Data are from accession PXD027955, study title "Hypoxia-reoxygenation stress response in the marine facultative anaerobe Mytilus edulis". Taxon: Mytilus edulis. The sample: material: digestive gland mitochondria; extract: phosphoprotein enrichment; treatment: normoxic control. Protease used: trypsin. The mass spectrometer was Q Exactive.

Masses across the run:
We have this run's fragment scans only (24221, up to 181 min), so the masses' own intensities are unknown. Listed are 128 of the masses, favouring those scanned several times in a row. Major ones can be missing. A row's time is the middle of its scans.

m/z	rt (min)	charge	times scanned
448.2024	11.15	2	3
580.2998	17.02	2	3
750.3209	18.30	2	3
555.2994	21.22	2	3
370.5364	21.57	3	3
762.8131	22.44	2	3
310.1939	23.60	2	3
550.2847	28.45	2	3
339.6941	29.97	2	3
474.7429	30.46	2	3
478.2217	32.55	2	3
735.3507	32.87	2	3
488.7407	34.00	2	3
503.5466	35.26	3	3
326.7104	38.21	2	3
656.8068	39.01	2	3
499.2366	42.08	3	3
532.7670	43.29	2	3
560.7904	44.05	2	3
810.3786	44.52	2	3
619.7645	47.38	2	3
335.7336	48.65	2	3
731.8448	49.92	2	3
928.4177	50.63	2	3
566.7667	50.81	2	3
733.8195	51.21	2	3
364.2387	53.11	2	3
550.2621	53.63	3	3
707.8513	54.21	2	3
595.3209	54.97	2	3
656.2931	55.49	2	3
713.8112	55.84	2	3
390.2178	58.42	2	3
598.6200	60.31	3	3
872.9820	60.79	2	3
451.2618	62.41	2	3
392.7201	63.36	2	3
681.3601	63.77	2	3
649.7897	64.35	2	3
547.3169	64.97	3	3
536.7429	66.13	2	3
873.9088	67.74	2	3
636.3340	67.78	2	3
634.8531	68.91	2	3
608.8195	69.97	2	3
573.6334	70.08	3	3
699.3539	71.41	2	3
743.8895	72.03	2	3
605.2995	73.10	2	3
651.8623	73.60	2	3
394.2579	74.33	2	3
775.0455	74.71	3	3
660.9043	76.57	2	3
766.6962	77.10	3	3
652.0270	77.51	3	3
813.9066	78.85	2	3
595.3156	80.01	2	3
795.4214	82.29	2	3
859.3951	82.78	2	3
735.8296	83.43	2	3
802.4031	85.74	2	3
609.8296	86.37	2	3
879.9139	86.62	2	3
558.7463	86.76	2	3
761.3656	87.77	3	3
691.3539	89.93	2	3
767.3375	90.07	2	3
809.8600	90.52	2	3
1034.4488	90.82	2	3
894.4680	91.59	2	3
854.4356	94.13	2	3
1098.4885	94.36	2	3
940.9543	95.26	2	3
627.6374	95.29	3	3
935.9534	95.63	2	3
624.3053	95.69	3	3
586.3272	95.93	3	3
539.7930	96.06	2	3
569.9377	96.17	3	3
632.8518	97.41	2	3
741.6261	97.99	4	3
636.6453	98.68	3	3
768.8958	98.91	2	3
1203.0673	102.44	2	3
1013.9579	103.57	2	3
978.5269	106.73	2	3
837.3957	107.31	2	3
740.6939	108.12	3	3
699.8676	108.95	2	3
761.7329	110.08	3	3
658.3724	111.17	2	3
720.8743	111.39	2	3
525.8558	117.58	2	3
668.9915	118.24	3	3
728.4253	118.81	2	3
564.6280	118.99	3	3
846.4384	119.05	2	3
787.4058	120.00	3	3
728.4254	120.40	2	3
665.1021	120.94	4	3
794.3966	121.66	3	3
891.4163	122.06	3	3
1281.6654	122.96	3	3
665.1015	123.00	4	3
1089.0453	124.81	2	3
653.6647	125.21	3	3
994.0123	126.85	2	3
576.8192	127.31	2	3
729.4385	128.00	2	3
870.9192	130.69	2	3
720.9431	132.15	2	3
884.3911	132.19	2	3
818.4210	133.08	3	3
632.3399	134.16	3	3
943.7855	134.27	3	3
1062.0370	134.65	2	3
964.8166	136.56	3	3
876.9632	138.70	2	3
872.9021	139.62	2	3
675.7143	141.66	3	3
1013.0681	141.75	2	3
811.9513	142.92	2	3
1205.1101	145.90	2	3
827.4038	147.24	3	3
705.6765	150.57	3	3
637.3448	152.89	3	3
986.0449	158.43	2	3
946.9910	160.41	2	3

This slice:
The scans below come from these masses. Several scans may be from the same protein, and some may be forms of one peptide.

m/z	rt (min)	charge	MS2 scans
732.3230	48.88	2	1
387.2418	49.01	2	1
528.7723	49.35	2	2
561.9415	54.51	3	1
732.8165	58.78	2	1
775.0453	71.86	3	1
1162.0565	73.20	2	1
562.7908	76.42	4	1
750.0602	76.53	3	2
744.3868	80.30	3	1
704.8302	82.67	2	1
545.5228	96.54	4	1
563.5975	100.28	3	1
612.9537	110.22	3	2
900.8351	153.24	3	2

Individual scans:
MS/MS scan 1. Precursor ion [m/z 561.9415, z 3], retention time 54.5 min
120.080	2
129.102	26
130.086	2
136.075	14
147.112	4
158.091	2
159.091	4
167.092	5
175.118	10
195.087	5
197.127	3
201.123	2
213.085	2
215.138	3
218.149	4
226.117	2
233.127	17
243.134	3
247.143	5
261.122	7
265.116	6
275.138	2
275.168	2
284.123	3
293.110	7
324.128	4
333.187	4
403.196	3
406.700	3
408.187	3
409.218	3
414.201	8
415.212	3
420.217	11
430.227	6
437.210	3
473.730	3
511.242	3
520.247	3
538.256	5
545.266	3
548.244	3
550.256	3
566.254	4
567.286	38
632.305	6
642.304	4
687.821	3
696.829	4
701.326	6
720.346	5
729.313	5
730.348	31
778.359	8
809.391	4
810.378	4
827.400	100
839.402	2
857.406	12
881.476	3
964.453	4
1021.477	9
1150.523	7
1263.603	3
Matched peaks: 175.118: y1 +R, 333.187: y3 +SA, 420.217: y4 +S, 567.286: y5 +F, 730.348: y6 +Y, 827.400: y7 +P, 414.201: y7²⁺, 964.453: y8 +H, 1021.477: y9 +G, 511.242: y9²⁺, 1150.523: y10 +E, 1263.603: y11 +L, 632.305: y11²⁺, 696.829: y12²⁺ +E, 778.359: y13²⁺ +Y, 720.346: b6, 857.406: b7 +H, 158.091: y1-NH3, 550.256: y5-NH3, 809.391: y7-H2O, 810.378: y7-NH3, 473.730: y8-H2O²⁺, 687.821: y12-H2O²⁺, 275.138: b2-NH3, 403.196: b3-H2O, 839.402: b7-H2O, 167.092: GH-CO internal, 195.087: GH internal, 215.138: EL-CO internal, 233.127: PY-CO internal, 243.134: EL internal, 261.122: PY internal, 265.116: YE-CO internal, 293.110: YE internal, 324.128: EGH internal, 408.187: PYF internal, 437.210: LEGH internal, 120.080: immonium F, 136.075: immonium Y
Assignment: KYELEGHPYFSSAR (secure)
Protein: E6.4.1.4B (MEDL_6467, A0A8S3QBH6)

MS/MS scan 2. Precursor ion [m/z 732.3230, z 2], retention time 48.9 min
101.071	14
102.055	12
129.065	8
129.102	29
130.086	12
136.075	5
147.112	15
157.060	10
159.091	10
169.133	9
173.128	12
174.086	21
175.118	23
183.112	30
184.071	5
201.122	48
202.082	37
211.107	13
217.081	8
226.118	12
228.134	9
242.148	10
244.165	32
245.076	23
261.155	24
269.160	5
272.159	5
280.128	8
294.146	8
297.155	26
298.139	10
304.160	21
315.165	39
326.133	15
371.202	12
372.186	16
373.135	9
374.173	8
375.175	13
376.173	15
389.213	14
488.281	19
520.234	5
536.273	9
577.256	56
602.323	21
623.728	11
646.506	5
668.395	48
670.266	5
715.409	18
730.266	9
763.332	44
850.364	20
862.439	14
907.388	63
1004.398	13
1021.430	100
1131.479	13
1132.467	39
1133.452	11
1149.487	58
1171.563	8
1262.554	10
Matched peaks: 175.118: y1 +R, 304.160: y2 +E, 520.234: y4 +SE, 577.256: y5 +G, 763.332: y6 +W, 850.364: y7 +S, 907.388: y8 +G, 1021.430: y9 +N, 1149.487: y10 +Q, 202.082: b2 +NS, 315.165: b3 +L, 1004.398: y9-NH3, 1131.479: y10-H2O, 1132.467: y10-NH3, 184.071: b2-H2O, 297.155: b3-H2O, 298.139: b3-NH3, 174.086: a2, 173.128: SL-CO internal, 183.112: SL-H2O internal, 201.122: SL internal, 217.081: SE internal, 242.148: LQ internal, 101.071: immonium Q, 102.055: immonium E, 159.091: immonium W
Assignment: NSLQNGSWGSEER (probable)
Protein: Galectin (MEDL_52989, A0A8S3UEL1)
Probably mixed in: EVDEQM[Oxidation]LNVQNK, 2+, precursor 731.84. Ions: 147.112: y1, 261.155: y2, 389.213: y3, 488.281: y4, 602.323: y5, 715.409: y6, 862.439: y7

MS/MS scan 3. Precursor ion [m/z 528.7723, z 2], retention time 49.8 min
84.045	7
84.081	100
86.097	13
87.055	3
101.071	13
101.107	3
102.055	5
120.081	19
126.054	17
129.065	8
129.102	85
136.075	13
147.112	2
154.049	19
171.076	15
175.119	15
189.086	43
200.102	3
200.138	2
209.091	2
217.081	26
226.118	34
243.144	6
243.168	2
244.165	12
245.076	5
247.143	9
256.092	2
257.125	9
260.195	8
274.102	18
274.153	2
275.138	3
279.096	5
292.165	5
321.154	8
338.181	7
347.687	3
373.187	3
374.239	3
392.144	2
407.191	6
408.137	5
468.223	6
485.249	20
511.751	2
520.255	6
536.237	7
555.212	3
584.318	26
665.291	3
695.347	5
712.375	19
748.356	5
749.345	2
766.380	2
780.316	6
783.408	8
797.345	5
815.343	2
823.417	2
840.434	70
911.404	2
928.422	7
Matched peaks: 260.195: y2 +KL, 374.239: y3 +N, 292.165: b2 +KY, 407.191: b3 +D, 536.237: b4 +E, 797.345: b6 +FN, 243.168: y2-NH3, 748.356: y6-NH3, 911.404: y7-NH3, 274.153: b2-H2O, 275.138: b2-NH3, 665.291: b5-H2O, 780.316: b6-NH3, 101.107: a1, 520.255: prec-NH3²⁺, 84.045: immonium E-H2O, 84.081: immonium K-NH3, 86.097: immonium L/I, 87.055: immonium N, 102.055: immonium E, 120.081: immonium F, 136.075: immonium Y
Assignment: KYDEFNKL (probable)
Protein: SLC9A3R1 (MEDL_3036, A0A8S3PUB7)
Probably mixed in: SEGAQVFYR, 2+, precursor 528.76. Ions: 175.119: y1, 217.081: b2, 274.102: b3, 338.181: y2, 485.249: y3, 584.318: y4, 712.375: y5, 783.408: y6, 840.434: y7

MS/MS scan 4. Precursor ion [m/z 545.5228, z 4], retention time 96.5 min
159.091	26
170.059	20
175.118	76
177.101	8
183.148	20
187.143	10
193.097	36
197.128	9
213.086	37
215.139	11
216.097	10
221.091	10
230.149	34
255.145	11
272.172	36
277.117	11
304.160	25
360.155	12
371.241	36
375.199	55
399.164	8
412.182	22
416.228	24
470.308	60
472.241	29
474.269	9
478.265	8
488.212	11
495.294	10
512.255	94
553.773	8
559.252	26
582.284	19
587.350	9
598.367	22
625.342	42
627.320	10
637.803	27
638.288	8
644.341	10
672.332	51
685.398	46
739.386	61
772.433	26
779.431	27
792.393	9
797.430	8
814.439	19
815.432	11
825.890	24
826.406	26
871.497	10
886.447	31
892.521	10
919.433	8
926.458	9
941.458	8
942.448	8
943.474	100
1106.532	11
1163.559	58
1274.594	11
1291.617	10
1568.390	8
Matched peaks: 175.118: y1 +R, 304.160: y2 +E, 375.199: y3 +A, 512.255: y4 +H, 625.342: y5 +L, 739.386: y6 +N, 886.447: y7 +F, 943.474: y8 +G, 472.241: y8²⁺, 1106.532: y9 +Y, 553.773: y9²⁺, 1163.559: y10 +G, 582.284: y10²⁺, 1291.617: y11 +Q, 825.890: y14²⁺ +PDF, 215.139: b2 +IT, 1274.594: y11-NH3, 637.803: y11-NH3²⁺, 197.128: b2-H2O, 187.143: a2, 193.097: GY-CO internal, 213.086: PD internal, 221.091: GY internal, 230.149: TK internal, 360.155: PDF internal, 399.164: WPD internal, 416.228: TKW internal, 488.212: PDFQ internal, 159.091: immonium W
Assignment: ITKWPDFQGYGFNLHAER (secure)
Protein: SLC9A3R1 (MEDL_3036, A0A8S3PUB7)

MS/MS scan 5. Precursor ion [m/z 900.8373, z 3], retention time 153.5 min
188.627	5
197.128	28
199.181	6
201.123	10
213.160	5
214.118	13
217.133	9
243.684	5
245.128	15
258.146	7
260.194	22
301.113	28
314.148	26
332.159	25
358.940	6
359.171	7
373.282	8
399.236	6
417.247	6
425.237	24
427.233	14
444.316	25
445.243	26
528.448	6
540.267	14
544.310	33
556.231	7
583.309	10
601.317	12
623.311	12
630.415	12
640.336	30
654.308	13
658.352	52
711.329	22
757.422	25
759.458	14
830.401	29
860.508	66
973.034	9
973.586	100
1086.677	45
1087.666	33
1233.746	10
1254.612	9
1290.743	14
Matched peaks: 260.194: y2 +LK, 373.282: y3 +I, 444.316: y4 +A, 630.415: y6 +SV, 759.458: y7 +E, 860.508: y8 +T, 973.586: y9 +L, 1086.677: y10 +I, 1233.746: y11 +F, 1290.743: y12 +G, 214.118: b2 +VN, 658.352: b6, 757.422: b7 +V, 640.336: b6-H2O, 197.128: VP internal, 201.123: SL internal, 213.160: LV internal, 217.133: PF-CO internal, 245.128: PF internal, 258.146: SVA internal, 314.148: PFS-H2O internal, 332.159: PFS internal, 359.171: NPF internal, 445.243: PFSL internal, 544.310: PFSLV internal, 654.308: PVLNDD internal
Assignment: VNPFSLVPVLNDDGFILTESVAILK (secure)
Protein: a variant or close relative of GST (MEDL_23377, A0A8S3RSB2)

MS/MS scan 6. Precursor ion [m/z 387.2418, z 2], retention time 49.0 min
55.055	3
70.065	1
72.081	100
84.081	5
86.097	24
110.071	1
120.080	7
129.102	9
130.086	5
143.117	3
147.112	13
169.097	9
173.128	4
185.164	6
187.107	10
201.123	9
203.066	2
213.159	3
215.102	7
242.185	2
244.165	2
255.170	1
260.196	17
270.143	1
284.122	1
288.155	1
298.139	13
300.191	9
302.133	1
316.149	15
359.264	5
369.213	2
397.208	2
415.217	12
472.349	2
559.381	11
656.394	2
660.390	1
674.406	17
Matched peaks: 147.112: y1 +K, 260.196: y2 +I, 359.264: y3 +V, 472.349: y4 +L, 559.381: y5 +S, 674.406: y6 +D, 215.102: b2 +VD, 302.133: b3 +S, 415.217: b4 +L, 129.102: y1-H2O, 130.086: y1-NH3, 242.185: y2-H2O, 656.394: y6-H2O, 284.122: b3-H2O, 397.208: b4-H2O, 187.107: a2, 173.128: SL-CO internal, 185.164: LV-CO internal, 201.123: SL internal, 203.066: DS internal, 213.159: LV internal, 298.139: DSL-H2O internal, 300.191: SLV internal, 316.149: DSL internal, 72.081: immonium V, 84.081: immonium K-NH3, 86.097: immonium L/I
Assignment: VDSLVIK (secure)
Protein: Galectin (MEDL_52989, A0A8S3UEL1)

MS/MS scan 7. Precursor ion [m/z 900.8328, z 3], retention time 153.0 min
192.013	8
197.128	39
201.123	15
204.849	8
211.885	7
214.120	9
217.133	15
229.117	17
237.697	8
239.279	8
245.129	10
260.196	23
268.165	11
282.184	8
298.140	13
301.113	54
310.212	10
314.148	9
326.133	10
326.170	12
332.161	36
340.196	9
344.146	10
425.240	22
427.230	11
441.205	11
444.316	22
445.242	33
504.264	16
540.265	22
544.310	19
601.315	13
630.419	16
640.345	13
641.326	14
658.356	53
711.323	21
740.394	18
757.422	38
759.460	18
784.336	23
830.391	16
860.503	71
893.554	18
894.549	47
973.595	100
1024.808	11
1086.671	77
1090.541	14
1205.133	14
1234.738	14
Same precursor as scan 5. Recurring here: scan 5's b7, y2, y4, y6, y7, y8, y9 and y10.
Matched peaks: 260.196: y2 +LK, 444.316: y4 +AI, 630.419: y6 +SV, 759.460: y7 +E, 860.503: y8 +T, 973.595: y9 +L, 1086.671: y10 +I, 214.120: b2 +VN, 658.356: b6, 757.422: b7 +V, 441.205: b4-NH3, 640.345: b6-H2O, 641.326: b6-NH3, 740.394: b7-NH3, 197.128: VP internal, 201.123: SL internal, 217.133: PF-CO internal, 245.129: PF internal, 310.212: LVP internal, 314.148: PFS-H2O internal, 332.161: PFS internal, 445.242: PFSL internal, 544.310: PFSLV internal
Assignment: VNPFSLVPVLNDDGFILTESVAILK (probable)
Protein: a variant or close relative of GST (MEDL_23377, A0A8S3RSB2)

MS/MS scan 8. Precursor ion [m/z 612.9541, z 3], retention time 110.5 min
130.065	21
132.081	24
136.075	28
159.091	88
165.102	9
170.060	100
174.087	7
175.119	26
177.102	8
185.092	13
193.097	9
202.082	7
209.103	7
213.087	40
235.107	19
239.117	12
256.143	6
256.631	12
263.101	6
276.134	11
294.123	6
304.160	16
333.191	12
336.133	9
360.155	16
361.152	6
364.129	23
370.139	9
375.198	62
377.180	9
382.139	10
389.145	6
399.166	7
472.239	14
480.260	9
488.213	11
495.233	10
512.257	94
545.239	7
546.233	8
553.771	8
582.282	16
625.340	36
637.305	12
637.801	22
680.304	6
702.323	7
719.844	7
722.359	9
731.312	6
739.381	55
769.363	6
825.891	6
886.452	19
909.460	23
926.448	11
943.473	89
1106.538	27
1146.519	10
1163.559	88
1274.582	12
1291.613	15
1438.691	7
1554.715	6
Against scan 4, this peptide measures about 342.22 Da lighter. Recurring here: that scan's y8, y8²⁺, y9, y9²⁺, y10, y10²⁺, y11 and y14²⁺.
Matched peaks: 175.119: y1 +R, 304.160: y2 +E, 375.198: y3 +A, 512.257: y4 +H, 256.631: y4²⁺, 625.340: y5 +L, 739.381: y6 +N, 886.452: y7 +F, 943.473: y8 +G, 472.239: y8²⁺, 1106.538: y9 +Y, 553.771: y9²⁺, 1163.559: y10 +G, 582.282: y10²⁺, 1291.613: y11 +Q, 1438.691: y12 +F, 719.844: y12²⁺, 825.891: y14²⁺ +PD, 399.166: b3 +WPD, 546.233: b4 +F, 731.312: b6 +QG, 495.233: y4-NH3, 722.359: y6-NH3, 926.448: y8-NH3, 1146.519: y10-NH3, 1274.582: y11-NH3, 637.305: y11-H2O²⁺, 637.801: y11-NH3²⁺, 256.143: a2, 185.092: PD-CO internal, 209.103: HA internal, 213.087: PD internal, 235.107: DF-CO internal, 263.101: DF internal, 276.134: FQ internal, 360.155: PDF internal, 488.213: PDFQ internal, 136.075: immonium Y, 159.091: immonium W
Assignment: WPDFQGYGFNLHAER (secure)
Protein: SLC9A3R1 (MEDL_3036, A0A8S3PUB7)

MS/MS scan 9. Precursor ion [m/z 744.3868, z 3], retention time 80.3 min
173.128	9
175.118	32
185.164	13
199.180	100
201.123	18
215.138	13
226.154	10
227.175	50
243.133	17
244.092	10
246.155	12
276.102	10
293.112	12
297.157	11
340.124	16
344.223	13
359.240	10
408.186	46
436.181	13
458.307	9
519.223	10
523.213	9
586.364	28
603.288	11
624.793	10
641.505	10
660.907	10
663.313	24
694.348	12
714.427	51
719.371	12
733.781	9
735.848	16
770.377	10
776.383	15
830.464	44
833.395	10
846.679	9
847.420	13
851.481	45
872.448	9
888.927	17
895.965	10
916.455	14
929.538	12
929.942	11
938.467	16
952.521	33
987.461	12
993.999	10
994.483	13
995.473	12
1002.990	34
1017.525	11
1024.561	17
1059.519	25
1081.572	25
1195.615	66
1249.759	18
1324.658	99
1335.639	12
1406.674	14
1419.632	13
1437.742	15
Matched peaks: 175.118: y1 +R, 246.155: y2 +A, 359.240: y3 +I, 458.307: y4 +V, 586.364: y5 +Q, 714.427: y6 +Q, 851.481: y7 +H, 952.521: y8 +T, 1081.572: y9 +E, 1195.615: y10 +N, 1324.658: y11 +E, 1437.742: y12 +I, 719.371: y12²⁺, 776.383: y13²⁺ +N, 888.927: y16²⁺ +N[Ammonia-loss]GA, 938.467: y17²⁺ +V, 1002.990: y18²⁺ +E, 1059.519: y19²⁺ +L, 227.175: b2 +IL, 929.942: y17-NH3²⁺, 994.483: y18-NH3²⁺, 199.180: a2, 215.138: LE-CO internal, 243.133: LE internal, 244.092: EN internal, 340.124: N[Ammonia-loss]GAN internal
Assignment: ILEVN[Ammonia-loss]GANIENETHQQVIAR (uncertain) or ILEVNGAN[Ammonia-loss]IENETHQQVIAR (outside chance)
Same sequence; the site is what is uncertain.
Protein: SLC9A3R1 (MEDL_3036, A0A8S3PUB7), if the peptide is right

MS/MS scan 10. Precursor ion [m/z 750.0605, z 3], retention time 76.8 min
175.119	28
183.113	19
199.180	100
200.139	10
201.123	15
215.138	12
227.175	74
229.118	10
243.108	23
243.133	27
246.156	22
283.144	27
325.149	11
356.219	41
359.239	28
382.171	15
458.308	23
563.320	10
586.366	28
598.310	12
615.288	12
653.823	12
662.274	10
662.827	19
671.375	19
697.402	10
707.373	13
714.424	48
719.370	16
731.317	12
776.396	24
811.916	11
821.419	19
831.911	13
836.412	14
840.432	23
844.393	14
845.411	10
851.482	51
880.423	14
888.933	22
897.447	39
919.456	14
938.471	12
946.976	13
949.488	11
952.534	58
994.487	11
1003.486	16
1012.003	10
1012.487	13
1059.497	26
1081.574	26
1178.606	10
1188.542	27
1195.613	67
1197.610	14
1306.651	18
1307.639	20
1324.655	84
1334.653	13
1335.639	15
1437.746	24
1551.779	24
Matched peaks: 175.119: y1 +R, 246.156: y2 +A, 359.239: y3 +I, 458.308: y4 +V, 586.366: y5 +Q, 714.424: y6 +Q, 851.482: y7 +H, 952.534: y8 +T, 1081.574: y9 +E, 1195.613: y10 +N, 598.310: y10²⁺, 1324.655: y11 +E, 662.827: y11²⁺, 1437.746: y12 +I, 719.370: y12²⁺, 1551.779: y13 +N, 776.396: y13²⁺, 811.916: y14²⁺ +A, 840.432: y15²⁺ +G, 897.447: y16²⁺ +N, 946.976: y17²⁺ +V, 227.175: b2 +IL, 356.219: b3 +E, 831.911: b15²⁺, 697.402: y6-NH3, 1306.651: y11-H2O, 1307.639: y11-NH3, 653.823: y11-H2O²⁺, 888.933: y16-NH3²⁺, 938.471: y17-NH3²⁺, 199.180: a2, 201.123: EV-CO internal, 215.138: LE-CO internal, 229.118: EV internal, 243.108: NGA internal, 243.133: LE internal
Assignment: ILEVNGANIENETHQQVIAR (secure)
Protein: SLC9A3R1 (MEDL_3036, A0A8S3PUB7)

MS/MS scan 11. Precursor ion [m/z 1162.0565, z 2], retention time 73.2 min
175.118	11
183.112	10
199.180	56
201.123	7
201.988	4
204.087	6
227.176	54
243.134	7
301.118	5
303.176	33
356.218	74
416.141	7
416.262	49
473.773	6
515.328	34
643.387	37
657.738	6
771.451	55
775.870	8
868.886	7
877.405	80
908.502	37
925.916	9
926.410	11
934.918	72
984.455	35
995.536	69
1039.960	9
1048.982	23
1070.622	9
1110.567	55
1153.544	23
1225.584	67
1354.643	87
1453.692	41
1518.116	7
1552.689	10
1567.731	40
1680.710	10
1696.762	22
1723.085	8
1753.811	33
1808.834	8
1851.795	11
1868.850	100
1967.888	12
Matched peaks: 175.118: y1 +R, 303.176: y2 +Q, 416.262: y3 +I, 515.328: y4 +V, 643.387: y5 +Q, 771.451: y6 +Q, 908.502: y7 +H, 995.536: y8 +S, 1110.567: y9 +D, 1225.584: y10 +D, 1354.643: y11 +E, 1453.692: y12 +V, 1567.731: y13 +N, 1696.762: y14 +E, 1753.811: y15 +G, 877.405: y15²⁺, 1868.850: y16 +N[Deamidated], 934.918: y16²⁺, 1967.888: y17 +V, 984.455: y17²⁺, 1048.982: y18²⁺ +E, 227.176: b2 +II, 356.218: b3 +E, 1552.689: b14, 1680.710: b15 +Q, 775.870: y13-NH3²⁺, 868.886: y15-NH3²⁺, 1851.795: y16-NH3, 925.916: y16-H2O²⁺, 926.410: y16-NH3²⁺, 1039.960: y18-H2O²⁺, 199.180: a2, 1153.544: prec-NH3²⁺, 243.134: IE internal, 416.141: N[Deamidated]GEN internal
Assignment: IIEVN[Deamidated]GENVEDDSHQQVIQR (secure)
Protein: SLC9A3R1 (MEDL_3036, A0A8S3PUB7)

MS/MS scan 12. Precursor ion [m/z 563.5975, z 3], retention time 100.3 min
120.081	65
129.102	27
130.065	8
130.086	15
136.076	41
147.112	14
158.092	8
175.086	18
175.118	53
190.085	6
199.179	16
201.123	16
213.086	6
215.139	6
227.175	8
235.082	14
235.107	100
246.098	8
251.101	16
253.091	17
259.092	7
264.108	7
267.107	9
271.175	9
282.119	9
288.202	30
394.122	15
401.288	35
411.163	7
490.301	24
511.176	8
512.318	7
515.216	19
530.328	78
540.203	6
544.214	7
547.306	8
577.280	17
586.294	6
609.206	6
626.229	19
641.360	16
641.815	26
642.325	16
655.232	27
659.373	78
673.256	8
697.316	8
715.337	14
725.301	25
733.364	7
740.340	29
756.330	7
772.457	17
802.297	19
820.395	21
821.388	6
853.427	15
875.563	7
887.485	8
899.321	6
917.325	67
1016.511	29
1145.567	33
Matched peaks: 175.118: y1 +R, 288.202: y2 +I, 401.288: y3 +I, 530.328: y4 +E, 659.373: y5 +E, 772.457: y6 +I, 887.485: y7 +D, 1145.567: y9 +EE, 641.815: y10²⁺ +H, 544.214: b5, 673.256: b6 +E, 802.297: b7 +E, 917.325: b8 +D, 158.092: y1-NH3, 271.175: y2-NH3, 512.318: y4-H2O, 641.360: y5-H2O, 899.321: b8-H2O, 235.107: a2, 199.179: II-CO internal, 227.175: II internal, 259.092: EE internal, 264.108: GSH-H2O internal, 267.107: HE internal, 282.119: GSH internal, 411.163: GSHE internal, 511.176: HEED internal, 120.081: immonium F
Assignment: DFGSHEEDIEEIIR (secure)
Protein: DOCK1 (MEDL_5151, A0A8S3Q3G7)
Probably mixed in: DNGMHAVIIYDDLSK, 3+, precursor 564.28. Ions: 147.112: y1, 577.280: y5, 626.229: b6, 725.301: b7, 740.340: y6, 853.427: y7

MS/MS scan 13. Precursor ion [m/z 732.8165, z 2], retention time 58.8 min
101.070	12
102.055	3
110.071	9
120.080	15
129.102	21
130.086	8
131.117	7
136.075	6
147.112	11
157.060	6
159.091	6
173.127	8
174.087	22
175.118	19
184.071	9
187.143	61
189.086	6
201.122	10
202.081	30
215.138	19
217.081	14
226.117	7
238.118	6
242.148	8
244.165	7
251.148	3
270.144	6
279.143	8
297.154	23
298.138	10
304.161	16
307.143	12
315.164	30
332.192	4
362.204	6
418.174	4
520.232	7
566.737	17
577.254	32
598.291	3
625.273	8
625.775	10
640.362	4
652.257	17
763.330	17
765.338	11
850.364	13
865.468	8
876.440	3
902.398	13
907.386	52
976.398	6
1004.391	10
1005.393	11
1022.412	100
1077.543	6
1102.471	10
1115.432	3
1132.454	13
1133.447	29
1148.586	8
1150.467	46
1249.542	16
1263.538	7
Relative to scan 2, the neutral mass is about 0.99 Da heavier. Shared peaks include scan 2's b3, y1, y2, y4, y5, y6, y7 and y8. Moved by the same mass: that scan's y9 to 1022.412, y10 to 1150.467.
Matched peaks: 175.118: y1 +R, 304.161: y2 +E, 520.232: y4 +SE, 577.254: y5 +G, 763.330: y6 +W, 850.364: y7 +S, 907.386: y8 +G, 1022.412: y9 +N[Deamidated], 1150.467: y10 +Q, 1263.538: y11 +L, 202.081: b2 +NS, 315.164: b3 +L, 1004.391: y9-H2O, 1005.393: y9-NH3, 1132.454: y10-H2O, 1133.447: y10-NH3, 566.737: y10-H2O²⁺, 184.071: b2-H2O, 297.154: b3-H2O, 298.138: b3-NH3, 174.087: a2, 173.127: SL-CO internal, 189.086: SE-CO internal, 201.122: SL internal, 217.081: SE internal, 242.148: LQ internal, 101.070: immonium Q, 102.055: immonium E, 159.091: immonium W
Assignment: NSLQN[Deamidated]GSWGSEER (secure)
Protein: Galectin (MEDL_52989, A0A8S3UEL1)

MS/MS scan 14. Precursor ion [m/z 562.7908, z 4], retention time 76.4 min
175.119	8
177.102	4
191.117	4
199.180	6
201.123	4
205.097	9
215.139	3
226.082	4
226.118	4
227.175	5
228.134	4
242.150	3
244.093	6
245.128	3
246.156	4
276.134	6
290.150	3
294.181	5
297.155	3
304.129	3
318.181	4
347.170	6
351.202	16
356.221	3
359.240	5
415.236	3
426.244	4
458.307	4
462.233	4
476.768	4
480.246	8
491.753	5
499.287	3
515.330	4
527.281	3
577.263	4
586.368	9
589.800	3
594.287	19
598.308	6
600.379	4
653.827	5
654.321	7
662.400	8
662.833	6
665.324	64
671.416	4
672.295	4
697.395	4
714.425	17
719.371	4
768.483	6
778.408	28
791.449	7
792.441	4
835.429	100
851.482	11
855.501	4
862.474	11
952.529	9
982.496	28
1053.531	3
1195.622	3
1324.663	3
The same neutral mass as scan 10, in a different charge state and at about the same time. Recurring here: scan 10's y6, y7, y8, y10, y10²⁺, y11, y11²⁺ and y12²⁺.
Matched peaks: 175.119: y1 +R, 246.156: y2 +A, 359.240: y3 +I, 458.307: y4 +V, 586.368: y5 +Q, 714.425: y6 +Q, 851.482: y7 +H, 426.244: y7²⁺, 952.529: y8 +T, 476.768: y8²⁺, 318.181: y8³⁺, 1195.622: y10 +NE, 598.308: y10²⁺, 1324.663: y11 +E, 662.833: y11²⁺, 719.371: y12²⁺ +I, 227.175: b2 +IL, 356.221: b3 +E, 697.395: b7, 589.800: y10-NH3²⁺, 653.827: y11-H2O²⁺, 654.321: y11-NH3²⁺, 199.180: a2
Assignment: ILEVNGANIENETHQQVIAR (probable)
Protein: SLC9A3R1 (MEDL_3036, A0A8S3PUB7)

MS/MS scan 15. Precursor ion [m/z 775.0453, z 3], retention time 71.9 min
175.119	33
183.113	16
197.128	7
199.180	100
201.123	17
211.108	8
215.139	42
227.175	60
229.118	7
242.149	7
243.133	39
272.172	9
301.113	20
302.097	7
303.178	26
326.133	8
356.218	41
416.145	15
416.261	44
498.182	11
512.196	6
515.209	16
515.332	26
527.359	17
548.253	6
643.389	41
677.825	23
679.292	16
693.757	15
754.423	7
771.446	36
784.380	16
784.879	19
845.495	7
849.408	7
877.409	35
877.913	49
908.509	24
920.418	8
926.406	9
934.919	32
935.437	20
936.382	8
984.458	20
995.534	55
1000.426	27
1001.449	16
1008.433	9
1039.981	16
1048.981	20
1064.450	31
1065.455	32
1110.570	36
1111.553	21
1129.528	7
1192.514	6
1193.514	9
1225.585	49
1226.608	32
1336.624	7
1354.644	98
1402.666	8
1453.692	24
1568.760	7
Same neutral mass as scan 11, in a different charge state. Shared peaks include that scan's y9, y10, y11, y12, y15²⁺, y16²⁺, y17²⁺ and y18²⁺.
Matched peaks: 175.119: y1 +R, 303.178: y2 +Q, 416.261: y3 +I, 515.332: y4 +V, 643.389: y5 +Q, 771.446: y6 +Q, 908.509: y7 +H, 995.534: y8 +S, 1110.570: y9 +D, 1225.585: y10 +D, 1354.644: y11 +E, 677.825: y11²⁺, 1453.692: y12 +V, 784.380: y13²⁺ +N, 877.409: y15²⁺ +GE, 934.919: y16²⁺ +N[Deamidated], 984.458: y17²⁺ +V, 1048.981: y18²⁺ +E, 227.175: b2 +II, 356.218: b3 +E, 754.423: y6-NH3, 1336.624: y11-H2O, 926.406: y16-NH3²⁺, 1039.981: y18-H2O²⁺, 199.180: a2, 201.123: EV-CO internal, 211.108: EV-H2O internal, 215.139: IE-CO internal, 229.118: EV internal, 242.149: IQ internal, 243.133: IE internal, 301.113: GEN internal, 302.097: N[Deamidated]GE internal, 416.145: N[Deamidated]GEN internal, 784.879: y13²⁺+i, 877.913: y15²⁺+i
Assignment: IIEVN[Deamidated]GENVEDDSHQQVIQR (secure)
Protein: SLC9A3R1 (MEDL_3036, A0A8S3PUB7)

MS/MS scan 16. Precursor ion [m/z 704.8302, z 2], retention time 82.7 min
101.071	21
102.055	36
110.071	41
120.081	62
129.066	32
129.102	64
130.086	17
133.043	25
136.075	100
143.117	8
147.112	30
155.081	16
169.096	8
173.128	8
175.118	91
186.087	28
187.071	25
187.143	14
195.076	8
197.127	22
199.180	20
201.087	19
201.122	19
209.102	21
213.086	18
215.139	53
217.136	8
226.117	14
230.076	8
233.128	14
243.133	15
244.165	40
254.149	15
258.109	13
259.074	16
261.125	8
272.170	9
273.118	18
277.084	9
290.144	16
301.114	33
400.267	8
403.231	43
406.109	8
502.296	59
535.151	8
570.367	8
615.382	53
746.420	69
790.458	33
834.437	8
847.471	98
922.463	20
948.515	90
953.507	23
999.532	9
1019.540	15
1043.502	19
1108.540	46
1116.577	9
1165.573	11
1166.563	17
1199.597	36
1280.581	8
Matched peaks: 175.118: y1 +R, 290.144: y2 +D, 403.231: y3 +L, 502.296: y4 +V, 615.382: y5 +L, 746.420: y6 +M, 847.471: y7 +T, 948.515: y8 +T, 1108.540: y9 +C[Carbamidomethyl], 1280.581: y11 +GD, 129.066: b2 +AG, 186.087: b3 +G, 301.114: b4 +D, 273.118: y2-NH3, 101.071: a2, 230.076: GGD internal, 133.043: immonium C(cam)
Assignment: AGGDC[Carbamidomethyl]TTMLVLDR (secure)
Protein: SLC9A3R1 (MEDL_3036, A0A8S3PUB7)

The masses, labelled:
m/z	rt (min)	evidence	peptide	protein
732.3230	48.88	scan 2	NSLQNGSWGSEER	Galectin (A0A8S3UEL1)
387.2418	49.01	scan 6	VDSLVIK	Galectin (A0A8S3UEL1)
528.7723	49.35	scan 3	KYDEFNKL	SLC9A3R1 (A0A8S3PUB7)
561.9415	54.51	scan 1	KYELEGHPYFSSAR	E6.4.1.4B (A0A8S3QBH6)
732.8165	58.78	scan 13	NSLQN[Deamidated]GSWGSEER	Galectin (A0A8S3UEL1)
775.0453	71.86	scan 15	IIEVN[Deamidated]GENVEDDSHQQVIQR	SLC9A3R1 (A0A8S3PUB7)
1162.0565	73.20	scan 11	IIEVN[Deamidated]GENVEDDSHQQVIQR	SLC9A3R1 (A0A8S3PUB7)
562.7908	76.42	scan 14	ILEVNGANIENETHQQVIAR	SLC9A3R1 (A0A8S3PUB7)
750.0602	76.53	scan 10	ILEVNGANIENETHQQVIAR	SLC9A3R1 (A0A8S3PUB7)
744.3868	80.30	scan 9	ILEVN[Ammonia-loss]GANIENETHQQVIAR (uncertain)	SLC9A3R1 (A0A8S3PUB7), if the peptide is right
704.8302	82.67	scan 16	AGGDC[Carbamidomethyl]TTMLVLDR	SLC9A3R1 (A0A8S3PUB7)
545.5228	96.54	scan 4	ITKWPDFQGYGFNLHAER	SLC9A3R1 (A0A8S3PUB7)
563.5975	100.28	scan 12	DFGSHEEDIEEIIR	DOCK1 (A0A8S3Q3G7)
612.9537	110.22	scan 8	WPDFQGYGFNLHAER	SLC9A3R1 (A0A8S3PUB7)
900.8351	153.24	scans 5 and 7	VNPFSLVPVLNDDGFILTESVAILK	a variant or close relative of GST (A0A8S3RSB2)

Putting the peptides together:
- Scans 2, 6 and 13: 2 peptides of Galectin (MEDL_52989, A0A8S3UEL1). These scans cover residues 73-85 and 340-346 of its 357 residues.
- Scans 3, 4, 8, 10, 11, 14, 15 and 16: 6 peptides of SLC9A3R1 (MEDL_3036, A0A8S3PUB7). These scans cover residues 200-217, 244-263, 266-278, 383-402 and 524-531 of its 531 residues. Scan 9 may belong here too.